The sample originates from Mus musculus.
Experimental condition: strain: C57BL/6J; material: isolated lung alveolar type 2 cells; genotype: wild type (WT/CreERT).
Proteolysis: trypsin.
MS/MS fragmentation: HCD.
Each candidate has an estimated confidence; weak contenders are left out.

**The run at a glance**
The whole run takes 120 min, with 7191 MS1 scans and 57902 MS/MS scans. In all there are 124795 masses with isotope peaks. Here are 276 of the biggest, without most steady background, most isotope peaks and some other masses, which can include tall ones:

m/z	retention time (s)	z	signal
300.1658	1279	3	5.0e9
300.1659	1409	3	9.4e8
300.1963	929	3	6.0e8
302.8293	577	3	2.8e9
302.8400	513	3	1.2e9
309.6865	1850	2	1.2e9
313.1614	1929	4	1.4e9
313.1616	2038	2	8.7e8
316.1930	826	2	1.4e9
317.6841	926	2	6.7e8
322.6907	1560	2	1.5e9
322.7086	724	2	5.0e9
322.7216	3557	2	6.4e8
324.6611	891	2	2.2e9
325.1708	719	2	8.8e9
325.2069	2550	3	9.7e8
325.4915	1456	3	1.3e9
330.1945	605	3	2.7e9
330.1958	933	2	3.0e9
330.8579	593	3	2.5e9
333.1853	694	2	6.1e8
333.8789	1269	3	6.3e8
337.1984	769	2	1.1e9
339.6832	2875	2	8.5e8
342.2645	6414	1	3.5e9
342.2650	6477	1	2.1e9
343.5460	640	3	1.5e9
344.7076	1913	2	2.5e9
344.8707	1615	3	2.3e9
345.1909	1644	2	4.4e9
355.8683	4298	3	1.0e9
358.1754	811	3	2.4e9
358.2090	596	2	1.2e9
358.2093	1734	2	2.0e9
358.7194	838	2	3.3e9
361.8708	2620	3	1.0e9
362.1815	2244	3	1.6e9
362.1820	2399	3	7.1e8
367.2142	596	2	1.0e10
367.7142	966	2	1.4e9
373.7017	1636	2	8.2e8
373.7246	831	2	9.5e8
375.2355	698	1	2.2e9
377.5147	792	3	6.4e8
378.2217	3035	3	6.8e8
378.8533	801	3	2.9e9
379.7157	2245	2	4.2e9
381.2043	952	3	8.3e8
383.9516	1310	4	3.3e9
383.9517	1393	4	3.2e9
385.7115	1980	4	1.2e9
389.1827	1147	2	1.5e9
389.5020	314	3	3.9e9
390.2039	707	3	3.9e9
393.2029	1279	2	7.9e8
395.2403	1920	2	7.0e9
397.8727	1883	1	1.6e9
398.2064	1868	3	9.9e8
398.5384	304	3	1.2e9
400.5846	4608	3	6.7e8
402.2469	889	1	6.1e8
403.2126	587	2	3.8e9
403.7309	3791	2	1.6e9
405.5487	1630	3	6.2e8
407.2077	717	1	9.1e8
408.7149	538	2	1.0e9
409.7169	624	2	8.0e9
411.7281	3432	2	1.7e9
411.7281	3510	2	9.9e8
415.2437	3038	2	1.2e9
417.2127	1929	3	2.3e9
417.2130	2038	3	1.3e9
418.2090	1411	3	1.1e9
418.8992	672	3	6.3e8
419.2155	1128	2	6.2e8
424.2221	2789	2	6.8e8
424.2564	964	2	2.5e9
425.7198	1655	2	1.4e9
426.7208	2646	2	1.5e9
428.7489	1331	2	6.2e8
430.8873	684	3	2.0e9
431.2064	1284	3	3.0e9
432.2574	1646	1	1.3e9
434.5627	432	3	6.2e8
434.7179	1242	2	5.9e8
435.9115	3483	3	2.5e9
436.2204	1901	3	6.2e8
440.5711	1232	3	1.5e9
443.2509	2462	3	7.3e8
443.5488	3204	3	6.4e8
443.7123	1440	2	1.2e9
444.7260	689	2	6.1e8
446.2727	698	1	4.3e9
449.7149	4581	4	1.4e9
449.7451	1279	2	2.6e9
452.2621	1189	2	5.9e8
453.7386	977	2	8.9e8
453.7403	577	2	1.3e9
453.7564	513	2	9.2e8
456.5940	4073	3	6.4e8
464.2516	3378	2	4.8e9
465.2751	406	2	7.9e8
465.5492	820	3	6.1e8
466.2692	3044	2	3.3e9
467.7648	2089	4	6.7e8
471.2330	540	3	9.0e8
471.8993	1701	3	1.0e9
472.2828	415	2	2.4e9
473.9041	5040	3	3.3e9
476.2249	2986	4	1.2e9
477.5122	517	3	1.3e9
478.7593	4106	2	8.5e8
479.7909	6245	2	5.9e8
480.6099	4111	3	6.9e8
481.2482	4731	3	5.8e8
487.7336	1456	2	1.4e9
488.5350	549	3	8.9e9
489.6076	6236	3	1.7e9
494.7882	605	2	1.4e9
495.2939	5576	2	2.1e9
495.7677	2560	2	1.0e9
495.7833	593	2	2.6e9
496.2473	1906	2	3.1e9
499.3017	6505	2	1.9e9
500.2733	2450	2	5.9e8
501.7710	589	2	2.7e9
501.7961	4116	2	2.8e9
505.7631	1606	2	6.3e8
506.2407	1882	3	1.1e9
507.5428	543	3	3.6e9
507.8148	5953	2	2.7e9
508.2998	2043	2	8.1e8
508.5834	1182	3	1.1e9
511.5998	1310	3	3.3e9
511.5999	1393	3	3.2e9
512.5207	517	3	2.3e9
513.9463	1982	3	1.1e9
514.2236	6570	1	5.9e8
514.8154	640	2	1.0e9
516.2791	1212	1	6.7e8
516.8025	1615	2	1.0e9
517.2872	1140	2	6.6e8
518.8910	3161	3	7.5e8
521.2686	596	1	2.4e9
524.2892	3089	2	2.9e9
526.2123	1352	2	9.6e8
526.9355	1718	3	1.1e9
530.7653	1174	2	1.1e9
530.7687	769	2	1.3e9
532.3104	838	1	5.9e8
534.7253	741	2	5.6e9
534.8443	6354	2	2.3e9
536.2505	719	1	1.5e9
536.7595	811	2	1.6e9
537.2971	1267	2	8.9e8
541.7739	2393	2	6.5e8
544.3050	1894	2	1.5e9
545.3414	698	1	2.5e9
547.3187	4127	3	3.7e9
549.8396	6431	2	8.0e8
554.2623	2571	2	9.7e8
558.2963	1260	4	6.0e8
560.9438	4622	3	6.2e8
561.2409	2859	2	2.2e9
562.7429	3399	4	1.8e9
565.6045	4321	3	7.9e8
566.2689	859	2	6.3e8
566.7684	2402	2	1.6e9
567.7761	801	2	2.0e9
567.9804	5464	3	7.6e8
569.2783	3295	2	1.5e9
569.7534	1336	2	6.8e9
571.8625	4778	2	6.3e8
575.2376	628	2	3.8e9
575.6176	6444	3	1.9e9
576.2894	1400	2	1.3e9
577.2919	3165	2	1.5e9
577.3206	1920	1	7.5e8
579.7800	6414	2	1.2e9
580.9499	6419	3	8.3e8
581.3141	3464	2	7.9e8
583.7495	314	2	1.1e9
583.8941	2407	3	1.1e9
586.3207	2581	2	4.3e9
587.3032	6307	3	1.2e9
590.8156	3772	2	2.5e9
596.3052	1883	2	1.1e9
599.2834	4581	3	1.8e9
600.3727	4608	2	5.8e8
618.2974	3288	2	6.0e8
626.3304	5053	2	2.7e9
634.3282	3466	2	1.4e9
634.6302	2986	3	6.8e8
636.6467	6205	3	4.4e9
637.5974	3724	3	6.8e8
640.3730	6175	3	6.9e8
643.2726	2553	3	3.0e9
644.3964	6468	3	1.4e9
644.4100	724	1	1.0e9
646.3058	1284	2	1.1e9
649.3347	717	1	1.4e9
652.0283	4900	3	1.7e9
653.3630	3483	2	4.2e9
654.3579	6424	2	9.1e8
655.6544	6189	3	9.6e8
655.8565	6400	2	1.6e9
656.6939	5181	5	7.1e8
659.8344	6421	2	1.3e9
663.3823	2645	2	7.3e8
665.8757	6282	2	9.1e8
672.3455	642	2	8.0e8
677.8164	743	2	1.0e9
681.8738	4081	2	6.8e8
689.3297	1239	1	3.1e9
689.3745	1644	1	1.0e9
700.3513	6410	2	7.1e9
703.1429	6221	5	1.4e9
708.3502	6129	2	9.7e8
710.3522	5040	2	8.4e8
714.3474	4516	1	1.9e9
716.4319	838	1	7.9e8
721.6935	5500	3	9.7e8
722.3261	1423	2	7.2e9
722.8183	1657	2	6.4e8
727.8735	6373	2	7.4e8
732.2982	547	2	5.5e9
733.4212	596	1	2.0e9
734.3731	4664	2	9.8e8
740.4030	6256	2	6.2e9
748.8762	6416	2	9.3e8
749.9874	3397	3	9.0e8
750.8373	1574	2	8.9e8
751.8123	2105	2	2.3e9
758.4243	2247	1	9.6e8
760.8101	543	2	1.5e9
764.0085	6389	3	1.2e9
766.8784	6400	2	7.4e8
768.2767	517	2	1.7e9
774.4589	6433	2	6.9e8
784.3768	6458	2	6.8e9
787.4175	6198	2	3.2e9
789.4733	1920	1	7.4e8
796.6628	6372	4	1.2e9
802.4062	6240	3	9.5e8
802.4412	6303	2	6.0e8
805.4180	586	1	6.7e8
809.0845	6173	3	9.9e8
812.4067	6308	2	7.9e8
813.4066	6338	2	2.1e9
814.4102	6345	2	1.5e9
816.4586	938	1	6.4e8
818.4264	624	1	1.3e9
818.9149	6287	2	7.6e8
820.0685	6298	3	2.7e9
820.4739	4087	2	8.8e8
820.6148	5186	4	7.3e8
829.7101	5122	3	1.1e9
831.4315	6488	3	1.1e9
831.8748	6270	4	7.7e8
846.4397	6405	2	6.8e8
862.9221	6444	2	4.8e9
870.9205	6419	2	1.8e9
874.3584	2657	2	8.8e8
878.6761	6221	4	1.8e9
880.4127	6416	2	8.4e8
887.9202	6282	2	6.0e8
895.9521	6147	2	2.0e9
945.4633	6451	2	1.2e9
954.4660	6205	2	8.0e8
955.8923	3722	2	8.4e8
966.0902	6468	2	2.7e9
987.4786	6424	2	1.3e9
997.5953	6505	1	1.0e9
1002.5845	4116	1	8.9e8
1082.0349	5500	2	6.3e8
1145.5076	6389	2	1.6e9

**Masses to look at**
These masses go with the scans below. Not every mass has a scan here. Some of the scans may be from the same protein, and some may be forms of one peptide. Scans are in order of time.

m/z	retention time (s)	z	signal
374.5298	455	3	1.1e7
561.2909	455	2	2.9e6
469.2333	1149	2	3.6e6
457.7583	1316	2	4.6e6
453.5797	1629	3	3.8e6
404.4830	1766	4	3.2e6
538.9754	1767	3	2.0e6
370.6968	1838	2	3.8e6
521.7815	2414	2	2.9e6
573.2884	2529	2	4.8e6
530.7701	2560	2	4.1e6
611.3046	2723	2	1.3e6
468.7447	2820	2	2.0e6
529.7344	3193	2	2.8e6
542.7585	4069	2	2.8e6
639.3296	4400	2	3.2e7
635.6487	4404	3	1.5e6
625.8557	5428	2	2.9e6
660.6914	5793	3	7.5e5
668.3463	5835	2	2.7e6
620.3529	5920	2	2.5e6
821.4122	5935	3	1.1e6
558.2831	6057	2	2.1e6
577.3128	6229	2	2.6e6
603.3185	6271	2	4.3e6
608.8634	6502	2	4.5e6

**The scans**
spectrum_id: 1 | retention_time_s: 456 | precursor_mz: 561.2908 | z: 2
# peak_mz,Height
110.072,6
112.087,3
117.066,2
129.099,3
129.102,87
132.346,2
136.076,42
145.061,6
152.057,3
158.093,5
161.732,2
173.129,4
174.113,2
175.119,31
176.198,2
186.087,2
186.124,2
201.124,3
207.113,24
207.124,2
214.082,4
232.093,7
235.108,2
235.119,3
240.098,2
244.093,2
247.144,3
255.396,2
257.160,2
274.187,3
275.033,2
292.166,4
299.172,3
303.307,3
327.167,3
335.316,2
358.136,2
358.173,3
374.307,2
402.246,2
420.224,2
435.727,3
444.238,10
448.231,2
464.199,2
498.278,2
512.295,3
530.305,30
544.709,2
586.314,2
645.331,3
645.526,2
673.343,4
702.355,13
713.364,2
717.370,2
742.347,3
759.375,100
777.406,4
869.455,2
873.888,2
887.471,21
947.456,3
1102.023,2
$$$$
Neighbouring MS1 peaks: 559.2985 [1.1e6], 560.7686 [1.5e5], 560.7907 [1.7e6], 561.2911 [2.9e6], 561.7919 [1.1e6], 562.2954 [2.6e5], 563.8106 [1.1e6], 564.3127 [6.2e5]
Candidates:
1. AYKGGDQQVR, firm, 99%
From: Branched-chain-amino-acid aminotransferase, mitochondrial (Bcat2, O35855)
Marked peaks:
  175.119 y1 +R
  274.187 y2 +V
  402.246 y3 +Q
  530.305 y4 +Q
  645.331 y5 +D
  702.355 y6 +G
  759.375 y7 +G
  887.471 y8 +K
  444.238 y8^2
  235.108 b2 +AY
  420.224 b4 +KG
  947.456 b9
  158.093 y1-17
  257.160 y2-17
  512.295 y4-18
  742.347 y7-17
  869.455 y8-18
  435.727 y8-17^2
  207.113 a2
  186.124 int(KG)
  244.093 int(DQ)
  292.166 int(YK)
  358.136 int(GGDQ)
  358.173 int(KGGD)
  112.087 immonium R-17
  136.076 immonium Y

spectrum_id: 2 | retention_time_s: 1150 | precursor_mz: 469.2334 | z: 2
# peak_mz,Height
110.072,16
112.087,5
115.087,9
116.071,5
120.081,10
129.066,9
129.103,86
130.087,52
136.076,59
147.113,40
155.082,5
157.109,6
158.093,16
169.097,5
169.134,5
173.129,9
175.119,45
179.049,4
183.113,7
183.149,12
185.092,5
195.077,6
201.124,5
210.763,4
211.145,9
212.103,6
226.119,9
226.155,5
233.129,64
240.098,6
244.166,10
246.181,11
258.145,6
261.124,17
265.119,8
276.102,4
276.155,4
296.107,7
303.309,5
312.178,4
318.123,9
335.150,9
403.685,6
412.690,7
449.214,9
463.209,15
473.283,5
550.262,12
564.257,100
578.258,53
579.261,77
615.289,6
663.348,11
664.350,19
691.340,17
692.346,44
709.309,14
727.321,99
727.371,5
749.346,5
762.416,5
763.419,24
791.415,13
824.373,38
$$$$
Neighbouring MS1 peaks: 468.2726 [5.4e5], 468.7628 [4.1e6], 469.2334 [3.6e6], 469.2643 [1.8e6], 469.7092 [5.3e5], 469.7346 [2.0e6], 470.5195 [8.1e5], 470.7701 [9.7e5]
Candidates:
1. IPYTQC[Carbamidomethyl]R, firm, 99%
From: Eosinophil cationic-type ribonuclease 3 (Ear3, O35290)
Marked peaks:
  175.119 y1 +R
  335.150 y2 +C[Carbamidomethyl]
  463.209 y3 +Q
  564.257 y4 +T
  727.321 y5 +Y
  824.373 y6 +P
  412.690 y6^2
  211.145 b2 +IP
  157.109 y1-18
  158.093 y1-17
  318.123 y2-17
  709.309 y5-18
  403.685 y6-18^2
  183.149 a2
  112.087 immonium R-17
  136.076 immonium Y

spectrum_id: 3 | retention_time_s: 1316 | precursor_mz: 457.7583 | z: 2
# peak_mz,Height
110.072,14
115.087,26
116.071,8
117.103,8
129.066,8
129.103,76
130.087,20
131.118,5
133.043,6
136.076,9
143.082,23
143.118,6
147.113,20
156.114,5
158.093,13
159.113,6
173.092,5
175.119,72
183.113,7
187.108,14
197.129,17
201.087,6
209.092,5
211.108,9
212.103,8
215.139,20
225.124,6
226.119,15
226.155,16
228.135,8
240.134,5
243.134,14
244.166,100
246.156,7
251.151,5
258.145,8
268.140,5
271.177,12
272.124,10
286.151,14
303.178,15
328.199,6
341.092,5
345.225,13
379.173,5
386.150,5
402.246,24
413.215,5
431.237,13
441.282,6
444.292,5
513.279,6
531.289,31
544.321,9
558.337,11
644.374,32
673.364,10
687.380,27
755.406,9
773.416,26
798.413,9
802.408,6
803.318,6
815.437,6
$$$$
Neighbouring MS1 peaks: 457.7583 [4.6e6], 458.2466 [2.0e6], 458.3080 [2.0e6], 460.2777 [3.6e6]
Candidates:
1. VQENVGLR, firm, 99%
From: Centrosomal protein of 95 kDa (Cep95, Q8BVV7)
Marked peaks:
  175.119 y1 +R
  345.225 y3 +GL
  444.292 y4 +V
  558.337 y5 +N
  687.380 y6 +E
  815.437 y7 +Q
  228.135 b2 +VQ
  158.093 y1-17
  271.177 y2-17
  328.199 y3-17
  798.413 y7-17
  211.108 b2-17

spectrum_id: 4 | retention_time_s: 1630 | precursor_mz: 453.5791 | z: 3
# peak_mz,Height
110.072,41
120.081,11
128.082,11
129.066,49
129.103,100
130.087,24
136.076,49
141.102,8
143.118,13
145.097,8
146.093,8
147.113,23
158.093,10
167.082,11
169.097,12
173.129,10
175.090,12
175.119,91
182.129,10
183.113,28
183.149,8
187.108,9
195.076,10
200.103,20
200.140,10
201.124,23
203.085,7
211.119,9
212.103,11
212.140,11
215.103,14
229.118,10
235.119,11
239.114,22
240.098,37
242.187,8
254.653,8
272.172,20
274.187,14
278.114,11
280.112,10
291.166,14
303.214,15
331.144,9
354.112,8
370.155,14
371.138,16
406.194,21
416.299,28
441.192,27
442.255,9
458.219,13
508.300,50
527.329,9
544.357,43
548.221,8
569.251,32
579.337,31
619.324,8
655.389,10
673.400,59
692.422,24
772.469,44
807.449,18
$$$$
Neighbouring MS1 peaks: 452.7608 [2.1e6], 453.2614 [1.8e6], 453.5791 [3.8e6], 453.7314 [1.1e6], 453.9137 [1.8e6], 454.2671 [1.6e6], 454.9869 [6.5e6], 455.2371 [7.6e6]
Candidates:
1. QQMAQVEQLKR, firm, 99%
From: Centrosomal protein of 95 kDa (Cep95, Q8BVV7)
Marked peaks:
  175.119 y1 +R
  303.214 y2 +K
  416.299 y3 +L
  544.357 y4 +Q
  673.400 y5 +E
  772.469 y6 +V
  158.093 y1-17
  200.140 y3-17^2
  527.329 y4-17
  655.389 y5-18
  442.255 y7-17^2
  239.114 b2-18
  240.098 b2-17
  370.155 b3-18
  371.138 b3-17
  441.192 b4-18
  569.251 b5-18
  331.144 int(QMA)

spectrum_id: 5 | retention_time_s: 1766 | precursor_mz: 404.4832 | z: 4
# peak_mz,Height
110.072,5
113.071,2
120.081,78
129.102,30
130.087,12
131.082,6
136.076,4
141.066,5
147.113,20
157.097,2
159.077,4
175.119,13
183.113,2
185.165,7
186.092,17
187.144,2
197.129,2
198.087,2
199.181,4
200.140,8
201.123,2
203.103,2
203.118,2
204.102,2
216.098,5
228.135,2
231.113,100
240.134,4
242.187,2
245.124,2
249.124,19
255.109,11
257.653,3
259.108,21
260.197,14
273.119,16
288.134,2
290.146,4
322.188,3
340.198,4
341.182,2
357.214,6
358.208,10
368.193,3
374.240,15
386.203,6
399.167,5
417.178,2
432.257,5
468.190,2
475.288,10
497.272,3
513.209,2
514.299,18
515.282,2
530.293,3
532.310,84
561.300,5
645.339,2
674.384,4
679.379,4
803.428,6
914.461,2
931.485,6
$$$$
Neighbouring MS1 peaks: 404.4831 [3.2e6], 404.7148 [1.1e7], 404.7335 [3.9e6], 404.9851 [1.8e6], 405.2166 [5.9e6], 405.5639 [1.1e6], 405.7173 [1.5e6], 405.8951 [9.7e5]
Candidates:
1. VILTEKQELEKER, good, 90%
From: Dynein axonemal heavy chain 5 (Dnah5, Q8VHE6)
Marked peaks:
  175.119 y1 +R
  432.257 y3 +KE
  561.300 y4 +E
  674.384 y5 +L
  803.428 y6 +E
  931.485 y7 +Q
  530.293 y8^2 +K
  645.339 y10^2 +TE
  914.461 y7-17
  185.165 a2

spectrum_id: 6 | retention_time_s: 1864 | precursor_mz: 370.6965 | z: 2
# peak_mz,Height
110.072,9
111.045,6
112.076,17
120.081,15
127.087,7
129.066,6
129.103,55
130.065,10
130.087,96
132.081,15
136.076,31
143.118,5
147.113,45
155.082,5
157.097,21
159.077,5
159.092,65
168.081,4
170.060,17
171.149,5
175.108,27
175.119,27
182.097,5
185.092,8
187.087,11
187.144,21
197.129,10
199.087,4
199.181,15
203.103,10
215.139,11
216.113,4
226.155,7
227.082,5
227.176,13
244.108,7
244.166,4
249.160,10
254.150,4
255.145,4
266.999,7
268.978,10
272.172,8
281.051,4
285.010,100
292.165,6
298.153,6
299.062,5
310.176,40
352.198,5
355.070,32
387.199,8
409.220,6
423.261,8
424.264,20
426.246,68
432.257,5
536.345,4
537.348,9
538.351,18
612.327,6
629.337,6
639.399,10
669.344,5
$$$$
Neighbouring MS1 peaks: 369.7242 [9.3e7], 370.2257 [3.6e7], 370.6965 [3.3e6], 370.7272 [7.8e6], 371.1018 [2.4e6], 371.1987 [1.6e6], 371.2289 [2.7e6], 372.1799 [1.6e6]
Candidates:
1. AGWGPPR, firm, 98%
From: Branched-chain-amino-acid aminotransferase, mitochondrial (Bcat2, O35855)
Marked peaks:
  175.119 y1 +R
  272.172 y2 +P
  426.246 y4 +GP
  612.327 y5 +W
  669.344 y6 +G
  129.066 b2 +AG
  255.145 y2-17
  352.198 y3-17
  409.220 y4-17
  298.153 y5-17^2
  159.092 immonium W

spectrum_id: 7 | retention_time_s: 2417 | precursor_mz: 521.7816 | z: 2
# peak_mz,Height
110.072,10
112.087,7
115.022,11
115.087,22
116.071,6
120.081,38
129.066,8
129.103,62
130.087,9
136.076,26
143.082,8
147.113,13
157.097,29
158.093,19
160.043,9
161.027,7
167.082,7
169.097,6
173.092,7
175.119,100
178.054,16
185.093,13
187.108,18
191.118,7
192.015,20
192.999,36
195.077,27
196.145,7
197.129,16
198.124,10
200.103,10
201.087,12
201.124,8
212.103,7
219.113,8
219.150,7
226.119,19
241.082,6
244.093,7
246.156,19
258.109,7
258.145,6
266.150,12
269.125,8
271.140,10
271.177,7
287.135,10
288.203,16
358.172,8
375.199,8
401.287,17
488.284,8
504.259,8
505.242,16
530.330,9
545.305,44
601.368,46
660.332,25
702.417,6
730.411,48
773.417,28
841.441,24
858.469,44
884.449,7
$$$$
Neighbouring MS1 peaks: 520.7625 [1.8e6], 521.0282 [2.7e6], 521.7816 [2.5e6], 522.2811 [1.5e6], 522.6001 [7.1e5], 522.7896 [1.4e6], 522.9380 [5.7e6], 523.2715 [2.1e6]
Candidates:
1. SPQEAEILR, firm, 99%
From: Dynein axonemal heavy chain 5 (Dnah5, Q8VHE6)
Marked peaks:
  175.119 y1 +R
  288.203 y2 +L
  401.287 y3 +I
  530.330 y4 +E
  601.368 y5 +A
  730.411 y6 +E
  858.469 y7 +Q
  185.093 b2 +SP
  158.093 y1-17
  271.177 y2-17
  841.441 y7-17
  167.082 b2-18
  157.097 a2
  112.087 immonium R-17

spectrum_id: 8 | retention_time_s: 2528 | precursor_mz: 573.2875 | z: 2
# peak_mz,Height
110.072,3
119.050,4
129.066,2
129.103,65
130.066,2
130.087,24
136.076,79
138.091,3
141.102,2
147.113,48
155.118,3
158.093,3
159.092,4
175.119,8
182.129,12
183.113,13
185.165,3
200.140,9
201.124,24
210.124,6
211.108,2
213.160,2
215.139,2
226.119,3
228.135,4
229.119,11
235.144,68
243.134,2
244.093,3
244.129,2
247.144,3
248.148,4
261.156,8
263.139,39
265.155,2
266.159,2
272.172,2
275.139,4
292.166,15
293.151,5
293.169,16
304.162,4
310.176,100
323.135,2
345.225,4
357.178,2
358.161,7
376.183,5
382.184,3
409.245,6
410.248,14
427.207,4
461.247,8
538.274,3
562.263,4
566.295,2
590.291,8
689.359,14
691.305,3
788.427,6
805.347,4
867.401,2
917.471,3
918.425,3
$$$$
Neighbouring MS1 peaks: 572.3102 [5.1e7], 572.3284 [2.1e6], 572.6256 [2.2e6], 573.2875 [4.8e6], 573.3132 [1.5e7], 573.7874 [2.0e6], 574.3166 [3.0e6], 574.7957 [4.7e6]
Candidates:
1. QVINEWDNK, firm, 99%
From: Dynein axonemal heavy chain 5 (Dnah5, Q8VHE6)
Marked peaks:
  147.113 y1 +K
  261.156 y2 +N
  376.183 y3 +D
  562.263 y4 +W
  691.305 y5 +E
  805.347 y6 +N
  918.425 y7 +I
  228.135 b2 +QV
  129.103 y1-18
  130.087 y1-17
  244.129 y2-17
  210.124 b2-18
  211.108 b2-17
  566.295 b5-18
  867.401 b7-18
  200.140 a2
  159.092 immonium W

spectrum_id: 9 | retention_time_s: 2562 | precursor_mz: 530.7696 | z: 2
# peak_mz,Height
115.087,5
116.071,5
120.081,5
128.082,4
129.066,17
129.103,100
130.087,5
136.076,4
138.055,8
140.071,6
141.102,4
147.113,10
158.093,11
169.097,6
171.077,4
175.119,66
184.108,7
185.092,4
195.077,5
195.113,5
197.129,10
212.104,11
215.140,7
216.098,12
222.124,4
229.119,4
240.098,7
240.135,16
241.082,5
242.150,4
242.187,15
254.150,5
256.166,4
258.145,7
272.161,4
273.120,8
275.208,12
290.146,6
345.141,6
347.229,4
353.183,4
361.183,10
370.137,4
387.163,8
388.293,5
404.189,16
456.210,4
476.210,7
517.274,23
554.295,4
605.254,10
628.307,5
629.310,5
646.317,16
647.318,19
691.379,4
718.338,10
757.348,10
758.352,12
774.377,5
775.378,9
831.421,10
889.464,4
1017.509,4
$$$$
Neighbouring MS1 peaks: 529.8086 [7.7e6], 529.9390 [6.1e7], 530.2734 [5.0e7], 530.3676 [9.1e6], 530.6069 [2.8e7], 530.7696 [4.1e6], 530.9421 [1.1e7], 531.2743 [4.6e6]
Candidates:
1. QTLLEDADR, firm, 99%
From: Dynein axonemal heavy chain 5 (Dnah5, Q8VHE6)
Marked peaks:
  175.119 y1 +R
  290.146 y2 +D
  361.183 y3 +A
  476.210 y4 +D
  605.254 y5 +E
  718.338 y6 +L
  831.421 y7 +L
  158.093 y1-17
  273.120 y2-17
  212.104 b2-18
Apparently also in the isolation window: TNEKVELQELNDR, charge 3, m/z 529.94; its peaks: b2 216.098, b3 345.141, y3 404.189, y4 517.274, y5 646.317, y6 774.377

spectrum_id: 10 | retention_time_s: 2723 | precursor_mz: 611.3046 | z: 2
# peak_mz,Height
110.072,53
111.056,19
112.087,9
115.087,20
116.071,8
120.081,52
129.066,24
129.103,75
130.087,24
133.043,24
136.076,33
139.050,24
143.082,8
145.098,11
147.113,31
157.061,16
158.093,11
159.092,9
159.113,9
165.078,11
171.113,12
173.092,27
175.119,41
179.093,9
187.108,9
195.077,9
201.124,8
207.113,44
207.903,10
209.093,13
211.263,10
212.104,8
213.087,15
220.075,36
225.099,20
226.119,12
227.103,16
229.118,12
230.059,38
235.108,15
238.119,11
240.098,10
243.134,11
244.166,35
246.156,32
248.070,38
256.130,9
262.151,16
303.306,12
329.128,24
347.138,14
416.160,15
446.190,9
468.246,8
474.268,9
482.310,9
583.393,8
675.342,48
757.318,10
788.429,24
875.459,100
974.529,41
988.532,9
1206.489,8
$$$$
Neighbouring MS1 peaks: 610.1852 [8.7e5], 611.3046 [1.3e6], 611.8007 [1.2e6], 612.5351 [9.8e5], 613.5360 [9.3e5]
Candidates:
1. C[Carbamidomethyl]SVSLSNVEAR, good, 90%
From: Cytosolic phospholipase A2 (Pla2g4a, P47713)
Marked peaks:
  175.119 y1 +R
  246.156 y2 +A
  474.268 y4 +VE
  675.342 y6 +SN
  788.429 y7 +L
  875.459 y8 +S
  974.529 y9 +V
  248.070 b2 +C[Carbamidomethyl]S
  347.138 b3 +V
  158.093 y1-17
  230.059 b2-18
  329.128 b3-18
  416.160 b4-18
  133.043 a1
  220.075 a2
  112.087 immonium R-17

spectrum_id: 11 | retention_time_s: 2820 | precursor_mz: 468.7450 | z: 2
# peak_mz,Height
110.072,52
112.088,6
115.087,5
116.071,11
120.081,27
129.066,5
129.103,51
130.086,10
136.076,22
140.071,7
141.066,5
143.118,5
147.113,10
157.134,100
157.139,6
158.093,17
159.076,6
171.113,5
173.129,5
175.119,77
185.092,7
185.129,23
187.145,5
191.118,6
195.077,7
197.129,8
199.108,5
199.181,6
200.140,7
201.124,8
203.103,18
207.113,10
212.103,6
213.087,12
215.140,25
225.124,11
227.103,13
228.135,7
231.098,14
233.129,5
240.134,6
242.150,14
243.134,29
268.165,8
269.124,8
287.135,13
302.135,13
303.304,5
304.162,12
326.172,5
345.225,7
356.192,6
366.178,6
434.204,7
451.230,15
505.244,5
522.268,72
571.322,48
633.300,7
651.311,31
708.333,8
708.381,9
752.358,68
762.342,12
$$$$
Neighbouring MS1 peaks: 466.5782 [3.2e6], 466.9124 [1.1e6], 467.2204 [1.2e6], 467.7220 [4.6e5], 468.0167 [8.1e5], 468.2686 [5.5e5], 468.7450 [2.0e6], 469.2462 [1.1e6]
Candidates:
1. ALTEAFER, firm, 99%
From: Centrosomal protein of 95 kDa (Cep95, Q8BVV7)
Marked peaks:
  175.119 y1 +R
  304.162 y2 +E
  451.230 y3 +F
  522.268 y4 +A
  651.311 y5 +E
  752.358 y6 +T
  185.129 b2 +AL
  158.093 y1-17
  287.135 y2-17
  434.204 y3-17
  505.244 y4-17
  633.300 y5-18
  268.165 b3-18
  157.134 a2
  187.145 int(LT-28)
  197.129 int(LT-18)
  203.103 int(TE-28)
  213.087 int(TE-18)
  215.140 int(LT)
  231.098 int(TE)
  302.135 int(TEA)
  112.088 immonium R-17
  120.081 immonium F

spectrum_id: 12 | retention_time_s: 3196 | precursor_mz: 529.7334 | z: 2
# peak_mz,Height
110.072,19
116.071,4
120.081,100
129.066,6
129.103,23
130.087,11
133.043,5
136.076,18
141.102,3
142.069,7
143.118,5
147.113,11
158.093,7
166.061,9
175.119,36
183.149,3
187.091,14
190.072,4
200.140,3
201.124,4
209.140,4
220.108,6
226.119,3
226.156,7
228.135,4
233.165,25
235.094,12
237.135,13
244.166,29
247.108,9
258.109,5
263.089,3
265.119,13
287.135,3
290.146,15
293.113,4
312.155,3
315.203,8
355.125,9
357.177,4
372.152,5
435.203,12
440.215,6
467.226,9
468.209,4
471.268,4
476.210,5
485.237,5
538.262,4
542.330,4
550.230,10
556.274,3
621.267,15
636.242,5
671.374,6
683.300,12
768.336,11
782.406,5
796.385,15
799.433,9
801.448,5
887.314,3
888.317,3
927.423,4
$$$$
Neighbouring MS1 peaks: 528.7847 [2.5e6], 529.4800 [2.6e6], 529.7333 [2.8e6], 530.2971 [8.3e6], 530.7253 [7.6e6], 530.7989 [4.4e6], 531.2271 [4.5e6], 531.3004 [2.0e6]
Candidates:
1. MMLSEYER, good, 90%
From: Dynein axonemal heavy chain 5 (Dnah5, Q8VHE6)
Marked peaks:
  175.119 y1 +R
  467.226 y3 +YE
  683.300 y5 +SE
  796.385 y6 +L
  927.423 y7 +M
  263.089 b2 +MM
  158.093 y1-17
  287.135 y2-17
  235.094 a2
  136.076 immonium Y
Apparently also in the isolation window: FLQENLAPK, charge 2, m/z 530.30; its peaks: y1 147.113, y2 244.166, y3 315.203, y5 542.330, y6 671.374, y7 799.433

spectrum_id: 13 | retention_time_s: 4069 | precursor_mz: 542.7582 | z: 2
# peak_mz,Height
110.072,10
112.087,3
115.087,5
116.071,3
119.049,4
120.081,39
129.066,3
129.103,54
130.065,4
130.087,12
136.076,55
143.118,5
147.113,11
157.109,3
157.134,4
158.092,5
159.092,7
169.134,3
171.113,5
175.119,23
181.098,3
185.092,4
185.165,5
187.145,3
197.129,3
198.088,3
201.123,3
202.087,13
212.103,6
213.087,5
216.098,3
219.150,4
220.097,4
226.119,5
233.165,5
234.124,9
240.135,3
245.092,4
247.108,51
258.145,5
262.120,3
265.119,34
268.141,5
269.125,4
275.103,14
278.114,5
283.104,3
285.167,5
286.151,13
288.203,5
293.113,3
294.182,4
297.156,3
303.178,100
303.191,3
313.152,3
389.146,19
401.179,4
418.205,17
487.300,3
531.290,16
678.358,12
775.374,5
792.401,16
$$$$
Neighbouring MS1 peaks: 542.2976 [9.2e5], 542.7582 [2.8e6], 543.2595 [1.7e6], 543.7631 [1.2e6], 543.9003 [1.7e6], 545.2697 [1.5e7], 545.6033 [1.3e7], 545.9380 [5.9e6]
Candidates:
1. EYNFLDQR, firm, 99%
From: Dynein axonemal heavy chain 5 (Dnah5, Q8VHE6)
Marked peaks:
  175.119 y1 +R
  303.178 y2 +Q
  418.205 y3 +D
  531.290 y4 +L
  678.358 y5 +F
  792.401 y6 +N
  293.113 b2 +EY
  157.109 y1-18
  158.092 y1-17
  285.167 y2-18
  286.151 y2-17
  401.179 y3-17
  775.374 y6-17
  275.103 b2-18
  389.146 b3-18
  265.119 a2
  234.124 int(NF-28)
  262.120 int(NF)
  278.114 int(YN)
  112.087 immonium R-17
  120.081 immonium F
  136.076 immonium Y

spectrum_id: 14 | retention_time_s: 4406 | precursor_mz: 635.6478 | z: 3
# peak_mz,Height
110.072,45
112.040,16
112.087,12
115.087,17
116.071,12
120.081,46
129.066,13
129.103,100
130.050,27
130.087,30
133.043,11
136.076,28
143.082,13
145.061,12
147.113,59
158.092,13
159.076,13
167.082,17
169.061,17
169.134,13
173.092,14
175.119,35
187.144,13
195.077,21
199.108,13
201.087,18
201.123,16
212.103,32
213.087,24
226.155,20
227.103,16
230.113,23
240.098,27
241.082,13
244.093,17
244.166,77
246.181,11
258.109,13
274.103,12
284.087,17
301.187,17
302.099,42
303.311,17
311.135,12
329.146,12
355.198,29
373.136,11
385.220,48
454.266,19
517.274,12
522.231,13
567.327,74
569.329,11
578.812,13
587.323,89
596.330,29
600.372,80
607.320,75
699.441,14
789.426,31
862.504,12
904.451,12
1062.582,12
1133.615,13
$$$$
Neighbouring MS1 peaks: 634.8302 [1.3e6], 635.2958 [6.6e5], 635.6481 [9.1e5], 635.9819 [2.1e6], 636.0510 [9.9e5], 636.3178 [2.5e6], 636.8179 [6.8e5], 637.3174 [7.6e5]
Candidates:
1. [Acetyl]-SGDAAAEQAAEYVPEKVK, firm, 99%
From: Cleavage stimulation factor subunit 3 (Cstf3, Q99LI7)
Marked peaks:
  147.113 y1 +K
  246.181 y2 +V
  600.372 y5 +PEK
  699.441 y6 +V
  862.504 y7 +Y
  1062.582 y9 +AE
  1133.615 y10 +A
  130.050 b1 +[Acetyl]-S
  302.099 b3 +GD
  373.136 b4 +A
  129.103 y1-18
  130.087 y1-17
  169.061 b2-18
  284.087 b3-18
  159.076 a2
  274.103 a3
  244.093 int(GDA)
  258.109 int(DAA)
  311.135 int(AEQ-18)
  329.146 int(AEQ)
  355.198 int(PEK)
  454.266 int(VPEK)
  136.076 immonium Y

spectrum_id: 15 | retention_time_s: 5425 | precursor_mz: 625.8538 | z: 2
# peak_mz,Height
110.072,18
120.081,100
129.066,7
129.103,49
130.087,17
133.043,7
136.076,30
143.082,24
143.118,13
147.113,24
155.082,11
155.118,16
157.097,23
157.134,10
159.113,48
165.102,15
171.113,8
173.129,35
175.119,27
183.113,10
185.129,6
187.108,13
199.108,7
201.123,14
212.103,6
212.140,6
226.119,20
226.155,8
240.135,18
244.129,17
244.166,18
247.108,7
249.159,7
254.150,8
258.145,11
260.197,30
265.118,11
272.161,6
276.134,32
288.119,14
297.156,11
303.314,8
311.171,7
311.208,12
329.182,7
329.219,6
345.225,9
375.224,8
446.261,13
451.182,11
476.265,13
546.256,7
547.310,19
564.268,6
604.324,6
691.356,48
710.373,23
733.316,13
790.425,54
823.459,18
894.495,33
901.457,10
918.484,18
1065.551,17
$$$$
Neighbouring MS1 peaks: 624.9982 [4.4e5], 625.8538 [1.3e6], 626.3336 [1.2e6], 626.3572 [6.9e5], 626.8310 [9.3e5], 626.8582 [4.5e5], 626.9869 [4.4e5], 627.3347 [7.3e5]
Candidates:
1. VGSIALYTADLK, firm, 99%
From: Dynein axonemal heavy chain 5 (Dnah5, Q8VHE6)
Marked peaks:
  147.113 y1 +K
  260.197 y2 +L
  375.224 y3 +D
  446.261 y4 +A
  547.310 y5 +T
  710.373 y6 +Y
  823.459 y7 +L
  894.495 y8 +A
  157.097 b2 +VG
  244.129 b3 +S
  130.087 y1-17
  226.119 b3-18
  129.103 a2
  240.135 int(GSI-18)
  254.150 int(SIA-18)
  258.145 int(GSI)
  272.161 int(SIA)
  288.119 int(TAD)
  329.182 int(GSIA)
  451.182 int(YTAD)
  136.076 immonium Y
Apparently also in the isolation window: SVFQVSQMVAR, charge 2, m/z 626.33; its peaks: y1 175.119, b2 187.108, y3 345.225, y4 476.265, y5 604.324, y6 691.356, y7 790.425, y8 918.484, y9 1065.551

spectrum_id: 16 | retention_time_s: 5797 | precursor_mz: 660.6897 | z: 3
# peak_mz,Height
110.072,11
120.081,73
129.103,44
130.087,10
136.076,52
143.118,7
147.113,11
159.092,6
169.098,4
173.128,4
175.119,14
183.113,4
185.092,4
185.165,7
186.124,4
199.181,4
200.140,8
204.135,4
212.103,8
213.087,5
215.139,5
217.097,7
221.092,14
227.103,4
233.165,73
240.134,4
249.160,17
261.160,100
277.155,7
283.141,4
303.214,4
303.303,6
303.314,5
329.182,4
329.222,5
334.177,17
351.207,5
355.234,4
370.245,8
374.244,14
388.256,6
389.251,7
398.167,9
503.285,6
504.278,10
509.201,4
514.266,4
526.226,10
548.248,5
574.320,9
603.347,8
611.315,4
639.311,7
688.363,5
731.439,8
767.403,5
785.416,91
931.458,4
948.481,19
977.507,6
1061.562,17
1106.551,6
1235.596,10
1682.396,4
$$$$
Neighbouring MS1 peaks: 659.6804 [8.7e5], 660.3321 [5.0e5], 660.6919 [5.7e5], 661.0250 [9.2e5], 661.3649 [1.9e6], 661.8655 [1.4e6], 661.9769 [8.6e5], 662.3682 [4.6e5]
Candidates:
1. YGLLVAKEEMDKVDTLR, firm, 99%
From: Dynein axonemal heavy chain 5 (Dnah5, Q8VHE6)
Marked peaks:
  175.119 y1 +R
  389.251 y3 +TL
  504.278 y4 +D
  603.347 y5 +V
  731.439 y6 +K
  977.507 y8 +MD
  1106.551 y9 +E
  1235.596 y10 +E
  767.403 y13^2 +VAK
  221.092 b2 +YG
  334.177 b3 +L
  186.124 y3-18^2
  136.076 immonium Y
Apparently also in the isolation window: IFLYPNADQLK, charge 2, m/z 661.36; its peaks: y1 147.113, b2 261.160, b3 374.244, y3 388.256, y4 503.285, y5 574.320, y6 688.363, y7 785.416, y8 948.481, y9 1061.562

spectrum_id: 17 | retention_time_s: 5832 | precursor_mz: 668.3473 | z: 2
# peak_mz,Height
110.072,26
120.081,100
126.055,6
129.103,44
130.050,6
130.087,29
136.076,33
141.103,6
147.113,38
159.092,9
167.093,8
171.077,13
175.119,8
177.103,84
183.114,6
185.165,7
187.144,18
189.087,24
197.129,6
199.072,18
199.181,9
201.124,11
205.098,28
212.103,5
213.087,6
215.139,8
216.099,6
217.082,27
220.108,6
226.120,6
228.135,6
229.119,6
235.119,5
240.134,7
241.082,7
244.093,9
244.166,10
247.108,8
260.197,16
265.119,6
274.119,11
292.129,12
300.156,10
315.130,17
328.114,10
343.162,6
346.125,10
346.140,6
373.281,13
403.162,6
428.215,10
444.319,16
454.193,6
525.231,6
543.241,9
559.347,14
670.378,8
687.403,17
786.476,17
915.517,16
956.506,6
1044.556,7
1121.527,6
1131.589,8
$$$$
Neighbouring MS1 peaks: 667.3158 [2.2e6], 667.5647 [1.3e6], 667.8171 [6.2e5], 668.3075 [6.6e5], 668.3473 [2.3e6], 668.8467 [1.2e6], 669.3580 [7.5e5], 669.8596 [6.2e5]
Candidates:
1. GFSEEVQDALIK, firm, 99%
From: Dynein axonemal heavy chain 5 (Dnah5, Q8VHE6)
Marked peaks:
  147.113 y1 +K
  260.197 y2 +I
  373.281 y3 +L
  444.319 y4 +A
  559.347 y5 +D
  687.403 y6 +Q
  786.476 y7 +V
  915.517 y8 +E
  1044.556 y9 +E
  1131.589 y10 +S
  205.098 b2 +GF
  292.129 b3 +S
  129.103 y1-18
  130.087 y1-17
  670.378 y6-17
  274.119 b3-18
  403.162 b4-18
  177.103 a2
  189.087 int(SE-28)
  199.072 int(SE-18)
  201.124 int(EV-28)
  216.099 int(QD-28)
  217.082 int(SE)
  228.135 int(VQ)
  229.119 int(EV)
  244.093 int(QD)
  300.156 int(DAL)
  315.130 int(QDA)
  328.114 int(SEE-18)
  343.162 int(VQD)
  346.125 int(SEE)
  428.215 int(QDAL)
  120.081 immonium F

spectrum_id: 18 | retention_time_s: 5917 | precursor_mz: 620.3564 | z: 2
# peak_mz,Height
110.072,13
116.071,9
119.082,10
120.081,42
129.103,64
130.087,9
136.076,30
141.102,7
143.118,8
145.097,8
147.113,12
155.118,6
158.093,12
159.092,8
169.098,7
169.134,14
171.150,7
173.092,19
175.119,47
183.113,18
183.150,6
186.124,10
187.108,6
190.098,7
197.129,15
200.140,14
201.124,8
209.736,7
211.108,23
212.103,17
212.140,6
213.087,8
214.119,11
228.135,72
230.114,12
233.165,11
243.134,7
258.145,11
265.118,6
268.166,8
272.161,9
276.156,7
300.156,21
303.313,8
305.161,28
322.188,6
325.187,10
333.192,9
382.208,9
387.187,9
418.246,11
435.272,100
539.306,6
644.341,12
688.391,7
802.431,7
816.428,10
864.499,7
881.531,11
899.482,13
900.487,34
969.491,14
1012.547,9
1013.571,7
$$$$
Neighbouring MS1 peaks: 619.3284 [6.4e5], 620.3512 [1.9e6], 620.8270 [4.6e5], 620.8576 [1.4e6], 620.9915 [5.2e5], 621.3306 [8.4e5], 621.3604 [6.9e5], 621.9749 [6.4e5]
Candidates:
1. LNIPNLGIEEK, good, 90%
From: Dynein axonemal heavy chain 5 (Dnah5, Q8VHE6)
Marked peaks:
  147.113 y1 +K
  276.156 y2 +E
  688.391 y6
  802.431 y7 +N
  899.482 y8 +P
  228.135 b2 +LN
  129.103 y1-18
  130.087 y1-17
  258.145 y2-18
  387.187 y3-18
  211.108 b2-17
  200.140 a2

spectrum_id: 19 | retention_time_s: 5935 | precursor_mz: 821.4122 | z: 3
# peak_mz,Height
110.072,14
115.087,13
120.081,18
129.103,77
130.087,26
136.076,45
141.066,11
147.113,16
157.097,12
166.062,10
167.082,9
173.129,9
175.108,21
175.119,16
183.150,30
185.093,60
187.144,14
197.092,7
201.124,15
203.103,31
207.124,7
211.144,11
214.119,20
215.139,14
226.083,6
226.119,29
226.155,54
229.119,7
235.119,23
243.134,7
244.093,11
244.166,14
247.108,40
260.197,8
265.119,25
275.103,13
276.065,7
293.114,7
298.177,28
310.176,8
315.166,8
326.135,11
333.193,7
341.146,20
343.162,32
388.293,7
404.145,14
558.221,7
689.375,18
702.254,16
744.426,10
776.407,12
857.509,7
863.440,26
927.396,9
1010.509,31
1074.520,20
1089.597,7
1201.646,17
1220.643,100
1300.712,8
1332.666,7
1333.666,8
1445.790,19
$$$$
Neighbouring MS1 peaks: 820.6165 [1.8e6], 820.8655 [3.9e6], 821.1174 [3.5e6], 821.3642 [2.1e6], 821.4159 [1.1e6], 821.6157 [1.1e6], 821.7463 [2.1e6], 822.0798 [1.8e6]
Candidates:
1. TTLPQDC[Carbamidomethyl]SNPKPIFSSPFNGVR, good, 90%
From: Beta-galactosidase (Glb1, P23780)
Marked peaks:
  175.119 y1 +R
  689.375 y6
  776.407 y7 +S
  863.440 y8 +S
  1010.509 y9 +F
  1220.643 y11 +PI
  1445.790 y13 +PK
  203.103 b2 +TT
  185.093 b2-18
  298.177 b3-18
  175.108 a2
  341.146 int(PQD)
  702.254 int(PQDC[Carbamidomethyl]SN)
  120.081 immonium F

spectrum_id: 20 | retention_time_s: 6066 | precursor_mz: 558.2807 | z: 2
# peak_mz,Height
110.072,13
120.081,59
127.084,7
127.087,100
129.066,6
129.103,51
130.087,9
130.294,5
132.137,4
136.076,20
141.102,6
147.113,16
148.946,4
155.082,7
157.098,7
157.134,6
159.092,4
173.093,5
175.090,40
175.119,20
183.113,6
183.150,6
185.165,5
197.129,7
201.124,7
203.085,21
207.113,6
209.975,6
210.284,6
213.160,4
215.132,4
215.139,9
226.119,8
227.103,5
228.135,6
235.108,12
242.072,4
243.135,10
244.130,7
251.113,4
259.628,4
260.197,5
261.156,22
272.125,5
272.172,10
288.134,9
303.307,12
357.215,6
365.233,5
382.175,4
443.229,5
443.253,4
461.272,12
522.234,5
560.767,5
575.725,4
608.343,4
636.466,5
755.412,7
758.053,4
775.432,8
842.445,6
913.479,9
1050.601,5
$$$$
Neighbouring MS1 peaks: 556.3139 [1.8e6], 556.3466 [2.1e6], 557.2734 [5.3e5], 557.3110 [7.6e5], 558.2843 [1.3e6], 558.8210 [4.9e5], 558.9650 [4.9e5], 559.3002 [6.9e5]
Candidates:
1. AMASFFSINK, firm, 99%
From: Dynein axonemal heavy chain 5 (Dnah5, Q8VHE6)
Marked peaks:
  147.113 y1 +K
  261.156 y2 +N
  461.272 y4 +SI
  608.343 y5 +F
  755.412 y6 +F
  842.445 y7 +S
  913.479 y8 +A
  203.085 b2 +AM
  129.103 y1-18
  130.087 y1-17
  244.130 y2-17
  357.215 y3-17
  175.090 a2
  382.175 int(SFF)
  120.081 immonium F

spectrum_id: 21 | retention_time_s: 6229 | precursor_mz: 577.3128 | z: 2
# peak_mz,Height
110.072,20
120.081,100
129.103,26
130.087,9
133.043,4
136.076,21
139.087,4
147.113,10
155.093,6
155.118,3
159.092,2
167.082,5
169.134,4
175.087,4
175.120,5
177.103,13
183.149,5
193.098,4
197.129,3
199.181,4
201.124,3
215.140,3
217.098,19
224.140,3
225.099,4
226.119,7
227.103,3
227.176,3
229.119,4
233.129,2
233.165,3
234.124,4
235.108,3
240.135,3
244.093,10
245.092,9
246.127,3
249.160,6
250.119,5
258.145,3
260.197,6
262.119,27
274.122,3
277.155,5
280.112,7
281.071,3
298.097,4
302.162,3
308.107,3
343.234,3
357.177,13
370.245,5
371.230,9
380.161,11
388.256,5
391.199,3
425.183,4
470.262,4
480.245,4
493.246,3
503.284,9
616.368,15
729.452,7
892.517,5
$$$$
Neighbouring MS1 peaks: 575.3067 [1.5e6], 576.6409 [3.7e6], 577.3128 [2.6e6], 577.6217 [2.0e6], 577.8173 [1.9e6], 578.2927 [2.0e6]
Candidates:
1. FNYLLDQLK, good, 90%
From: Dynein axonemal heavy chain 5 (Dnah5, Q8VHE6)
Marked peaks:
  147.113 y1 +K
  260.197 y2 +L
  388.256 y3 +Q
  503.284 y4 +D
  616.368 y5 +L
  729.452 y6 +L
  892.517 y7 +Y
  262.119 b2 +FN
  425.183 b3 +Y
  129.103 y1-18
  130.087 y1-17
  370.245 y3-18
  371.230 y3-17
  245.092 b2-17
  234.124 a2
  199.181 int(LL-28)
  201.124 int(LD-28)
  227.176 int(LL)
  229.119 int(LD)
  244.093 int(DQ)
  249.160 int(YL-28)
  277.155 int(YL)
  357.177 int(LDQ)
  391.199 int(NYL)
  470.262 int(LLDQ)
  120.081 immonium F
  136.076 immonium Y

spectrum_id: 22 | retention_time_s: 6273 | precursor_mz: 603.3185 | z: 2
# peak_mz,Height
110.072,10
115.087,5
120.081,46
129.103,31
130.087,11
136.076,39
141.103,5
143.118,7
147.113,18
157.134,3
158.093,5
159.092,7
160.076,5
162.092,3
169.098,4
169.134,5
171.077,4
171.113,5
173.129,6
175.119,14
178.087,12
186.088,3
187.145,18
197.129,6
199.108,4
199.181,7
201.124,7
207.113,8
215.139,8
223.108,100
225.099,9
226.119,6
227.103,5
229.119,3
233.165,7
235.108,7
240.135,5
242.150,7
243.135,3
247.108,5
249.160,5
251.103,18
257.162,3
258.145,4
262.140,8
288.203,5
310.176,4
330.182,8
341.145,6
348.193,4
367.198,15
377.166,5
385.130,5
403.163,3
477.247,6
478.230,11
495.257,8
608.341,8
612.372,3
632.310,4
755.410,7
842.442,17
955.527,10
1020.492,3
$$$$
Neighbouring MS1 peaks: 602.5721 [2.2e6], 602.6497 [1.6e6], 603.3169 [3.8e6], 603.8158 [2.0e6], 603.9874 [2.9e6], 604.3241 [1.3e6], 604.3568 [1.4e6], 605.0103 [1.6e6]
Candidates:
1. SYLSFIQGYK, firm, 99%
From: Dynein axonemal heavy chain 5 (Dnah5, Q8VHE6)
Marked peaks:
  147.113 y1 +K
  310.176 y2 +Y
  367.198 y3 +G
  495.257 y4 +Q
  608.341 y5 +I
  755.410 y6 +F
  842.442 y7 +S
  955.527 y8 +L
  251.103 b2 +SY
  129.103 y1-18
  130.087 y1-17
  477.247 y4-18
  478.230 y4-17
  223.108 a2
  158.093 int(QG-28)
  173.129 int(LS-28)
  186.088 int(QG)
  201.124 int(LS)
  207.113 int(SF-28)
  235.108 int(SF)
  242.150 int(IQ)
  330.182 int(LSF-18)
  348.193 int(LSF)
  120.081 immonium F
  136.076 immonium Y

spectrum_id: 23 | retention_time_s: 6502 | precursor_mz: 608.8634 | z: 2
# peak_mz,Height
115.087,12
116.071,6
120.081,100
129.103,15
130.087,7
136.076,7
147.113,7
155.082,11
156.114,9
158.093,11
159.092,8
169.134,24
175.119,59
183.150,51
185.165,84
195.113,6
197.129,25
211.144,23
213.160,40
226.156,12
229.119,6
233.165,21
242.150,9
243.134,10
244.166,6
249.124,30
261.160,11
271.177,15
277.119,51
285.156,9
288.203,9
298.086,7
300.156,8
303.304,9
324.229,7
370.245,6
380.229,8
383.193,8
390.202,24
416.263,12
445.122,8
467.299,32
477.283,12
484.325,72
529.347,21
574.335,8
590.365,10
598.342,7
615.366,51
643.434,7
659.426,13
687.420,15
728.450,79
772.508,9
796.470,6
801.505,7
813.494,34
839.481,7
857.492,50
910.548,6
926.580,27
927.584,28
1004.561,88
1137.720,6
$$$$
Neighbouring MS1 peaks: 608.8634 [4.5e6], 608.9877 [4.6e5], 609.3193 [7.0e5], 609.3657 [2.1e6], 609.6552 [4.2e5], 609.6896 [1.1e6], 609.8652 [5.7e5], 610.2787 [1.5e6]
Candidates:
1. VLFELMPVIR, firm, 99%
From: Dynein axonemal heavy chain 5 (Dnah5, Q8VHE6)
Marked peaks:
  175.119 y1 +R
  288.203 y2 +I
  484.325 y4 +PV
  615.366 y5 +M
  728.450 y6 +L
  857.492 y7 +E
  1004.561 y8 +F
  213.160 b2 +VL
  158.093 y1-17
  271.177 y2-17
  370.245 y3-17
  467.299 y4-17
  598.342 y5-17
  839.481 y7-18
  185.165 a2
  169.134 int(PV-28)
  197.129 int(PV)
  233.165 int(LF-28)
  243.134 int(EL)
  249.124 int(FE-28)
  261.160 int(LF)
  277.119 int(FE)
  390.202 int(LFE)
  120.081 immonium F

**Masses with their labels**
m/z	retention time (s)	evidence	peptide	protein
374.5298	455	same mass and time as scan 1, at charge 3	AYKGGDQQVR	Bcat2
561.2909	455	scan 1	AYKGGDQQVR	Bcat2
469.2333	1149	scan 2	IPYTQC[Carbamidomethyl]R	Ear3
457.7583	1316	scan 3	VQENVGLR	Cep95
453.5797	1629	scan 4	QQMAQVEQLKR	Cep95
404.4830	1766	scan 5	VILTEKQELEKER	Dnah5
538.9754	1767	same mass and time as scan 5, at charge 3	VILTEKQELEKER	Dnah5
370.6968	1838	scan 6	AGWGPPR	Bcat2
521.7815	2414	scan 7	SPQEAEILR	Dnah5
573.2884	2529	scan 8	QVINEWDNK	Dnah5
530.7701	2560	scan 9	QTLLEDADR	Dnah5
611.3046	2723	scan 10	C[Carbamidomethyl]SVSLSNVEAR	Pla2g4a
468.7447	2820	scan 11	ALTEAFER	Cep95
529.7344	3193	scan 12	MMLSEYER	Dnah5
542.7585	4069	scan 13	EYNFLDQR	Dnah5
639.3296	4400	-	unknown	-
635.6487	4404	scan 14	[Acetyl]-SGDAAAEQAAEYVPEKVK	Cstf3
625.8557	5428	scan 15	VGSIALYTADLK	Dnah5
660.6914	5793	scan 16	YGLLVAKEEMDKVDTLR	Dnah5
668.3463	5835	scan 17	GFSEEVQDALIK	Dnah5
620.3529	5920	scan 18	LNIPNLGIEEK	Dnah5
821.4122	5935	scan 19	TTLPQDC[Carbamidomethyl]SNPKPIFSSPFNGVR	Glb1
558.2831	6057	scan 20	AMASFFSINK	Dnah5
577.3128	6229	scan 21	FNYLLDQLK	Dnah5
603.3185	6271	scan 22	SYLSFIQGYK	Dnah5
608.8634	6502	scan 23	VLFELMPVIR	Dnah5

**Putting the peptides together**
- Scans 1 and 6: 2 peptides of Branched-chain-amino-acid aminotransferase, mitochondrial (Bcat2, O35855). These scans cover residues 74-80 and 108-117 of its 393 residues.
- Scans 3, 4 and 11: 3 peptides of Centrosomal protein of 95 kDa (Cep95, Q8BVV7). These scans cover residues 481-488, 495-502 and 590-600 of its 827 residues.
- Scans 5, 7, 8, 9, 12, 13, 15, 16, 17, 18, 20, 21, 22 and 23: 14 peptides of Dynein axonemal heavy chain 5 (Dnah5, Q8VHE6). These scans cover residues 297-305, 522-529, 578-588, 754-761, 1189-1200, 1284-1300, 1547-1555, 2414-2422, 2751-2762, 3174-3183, 3409-3418, 3470-3478, 3728-3740 and 4556-4565 of its 4621 residues.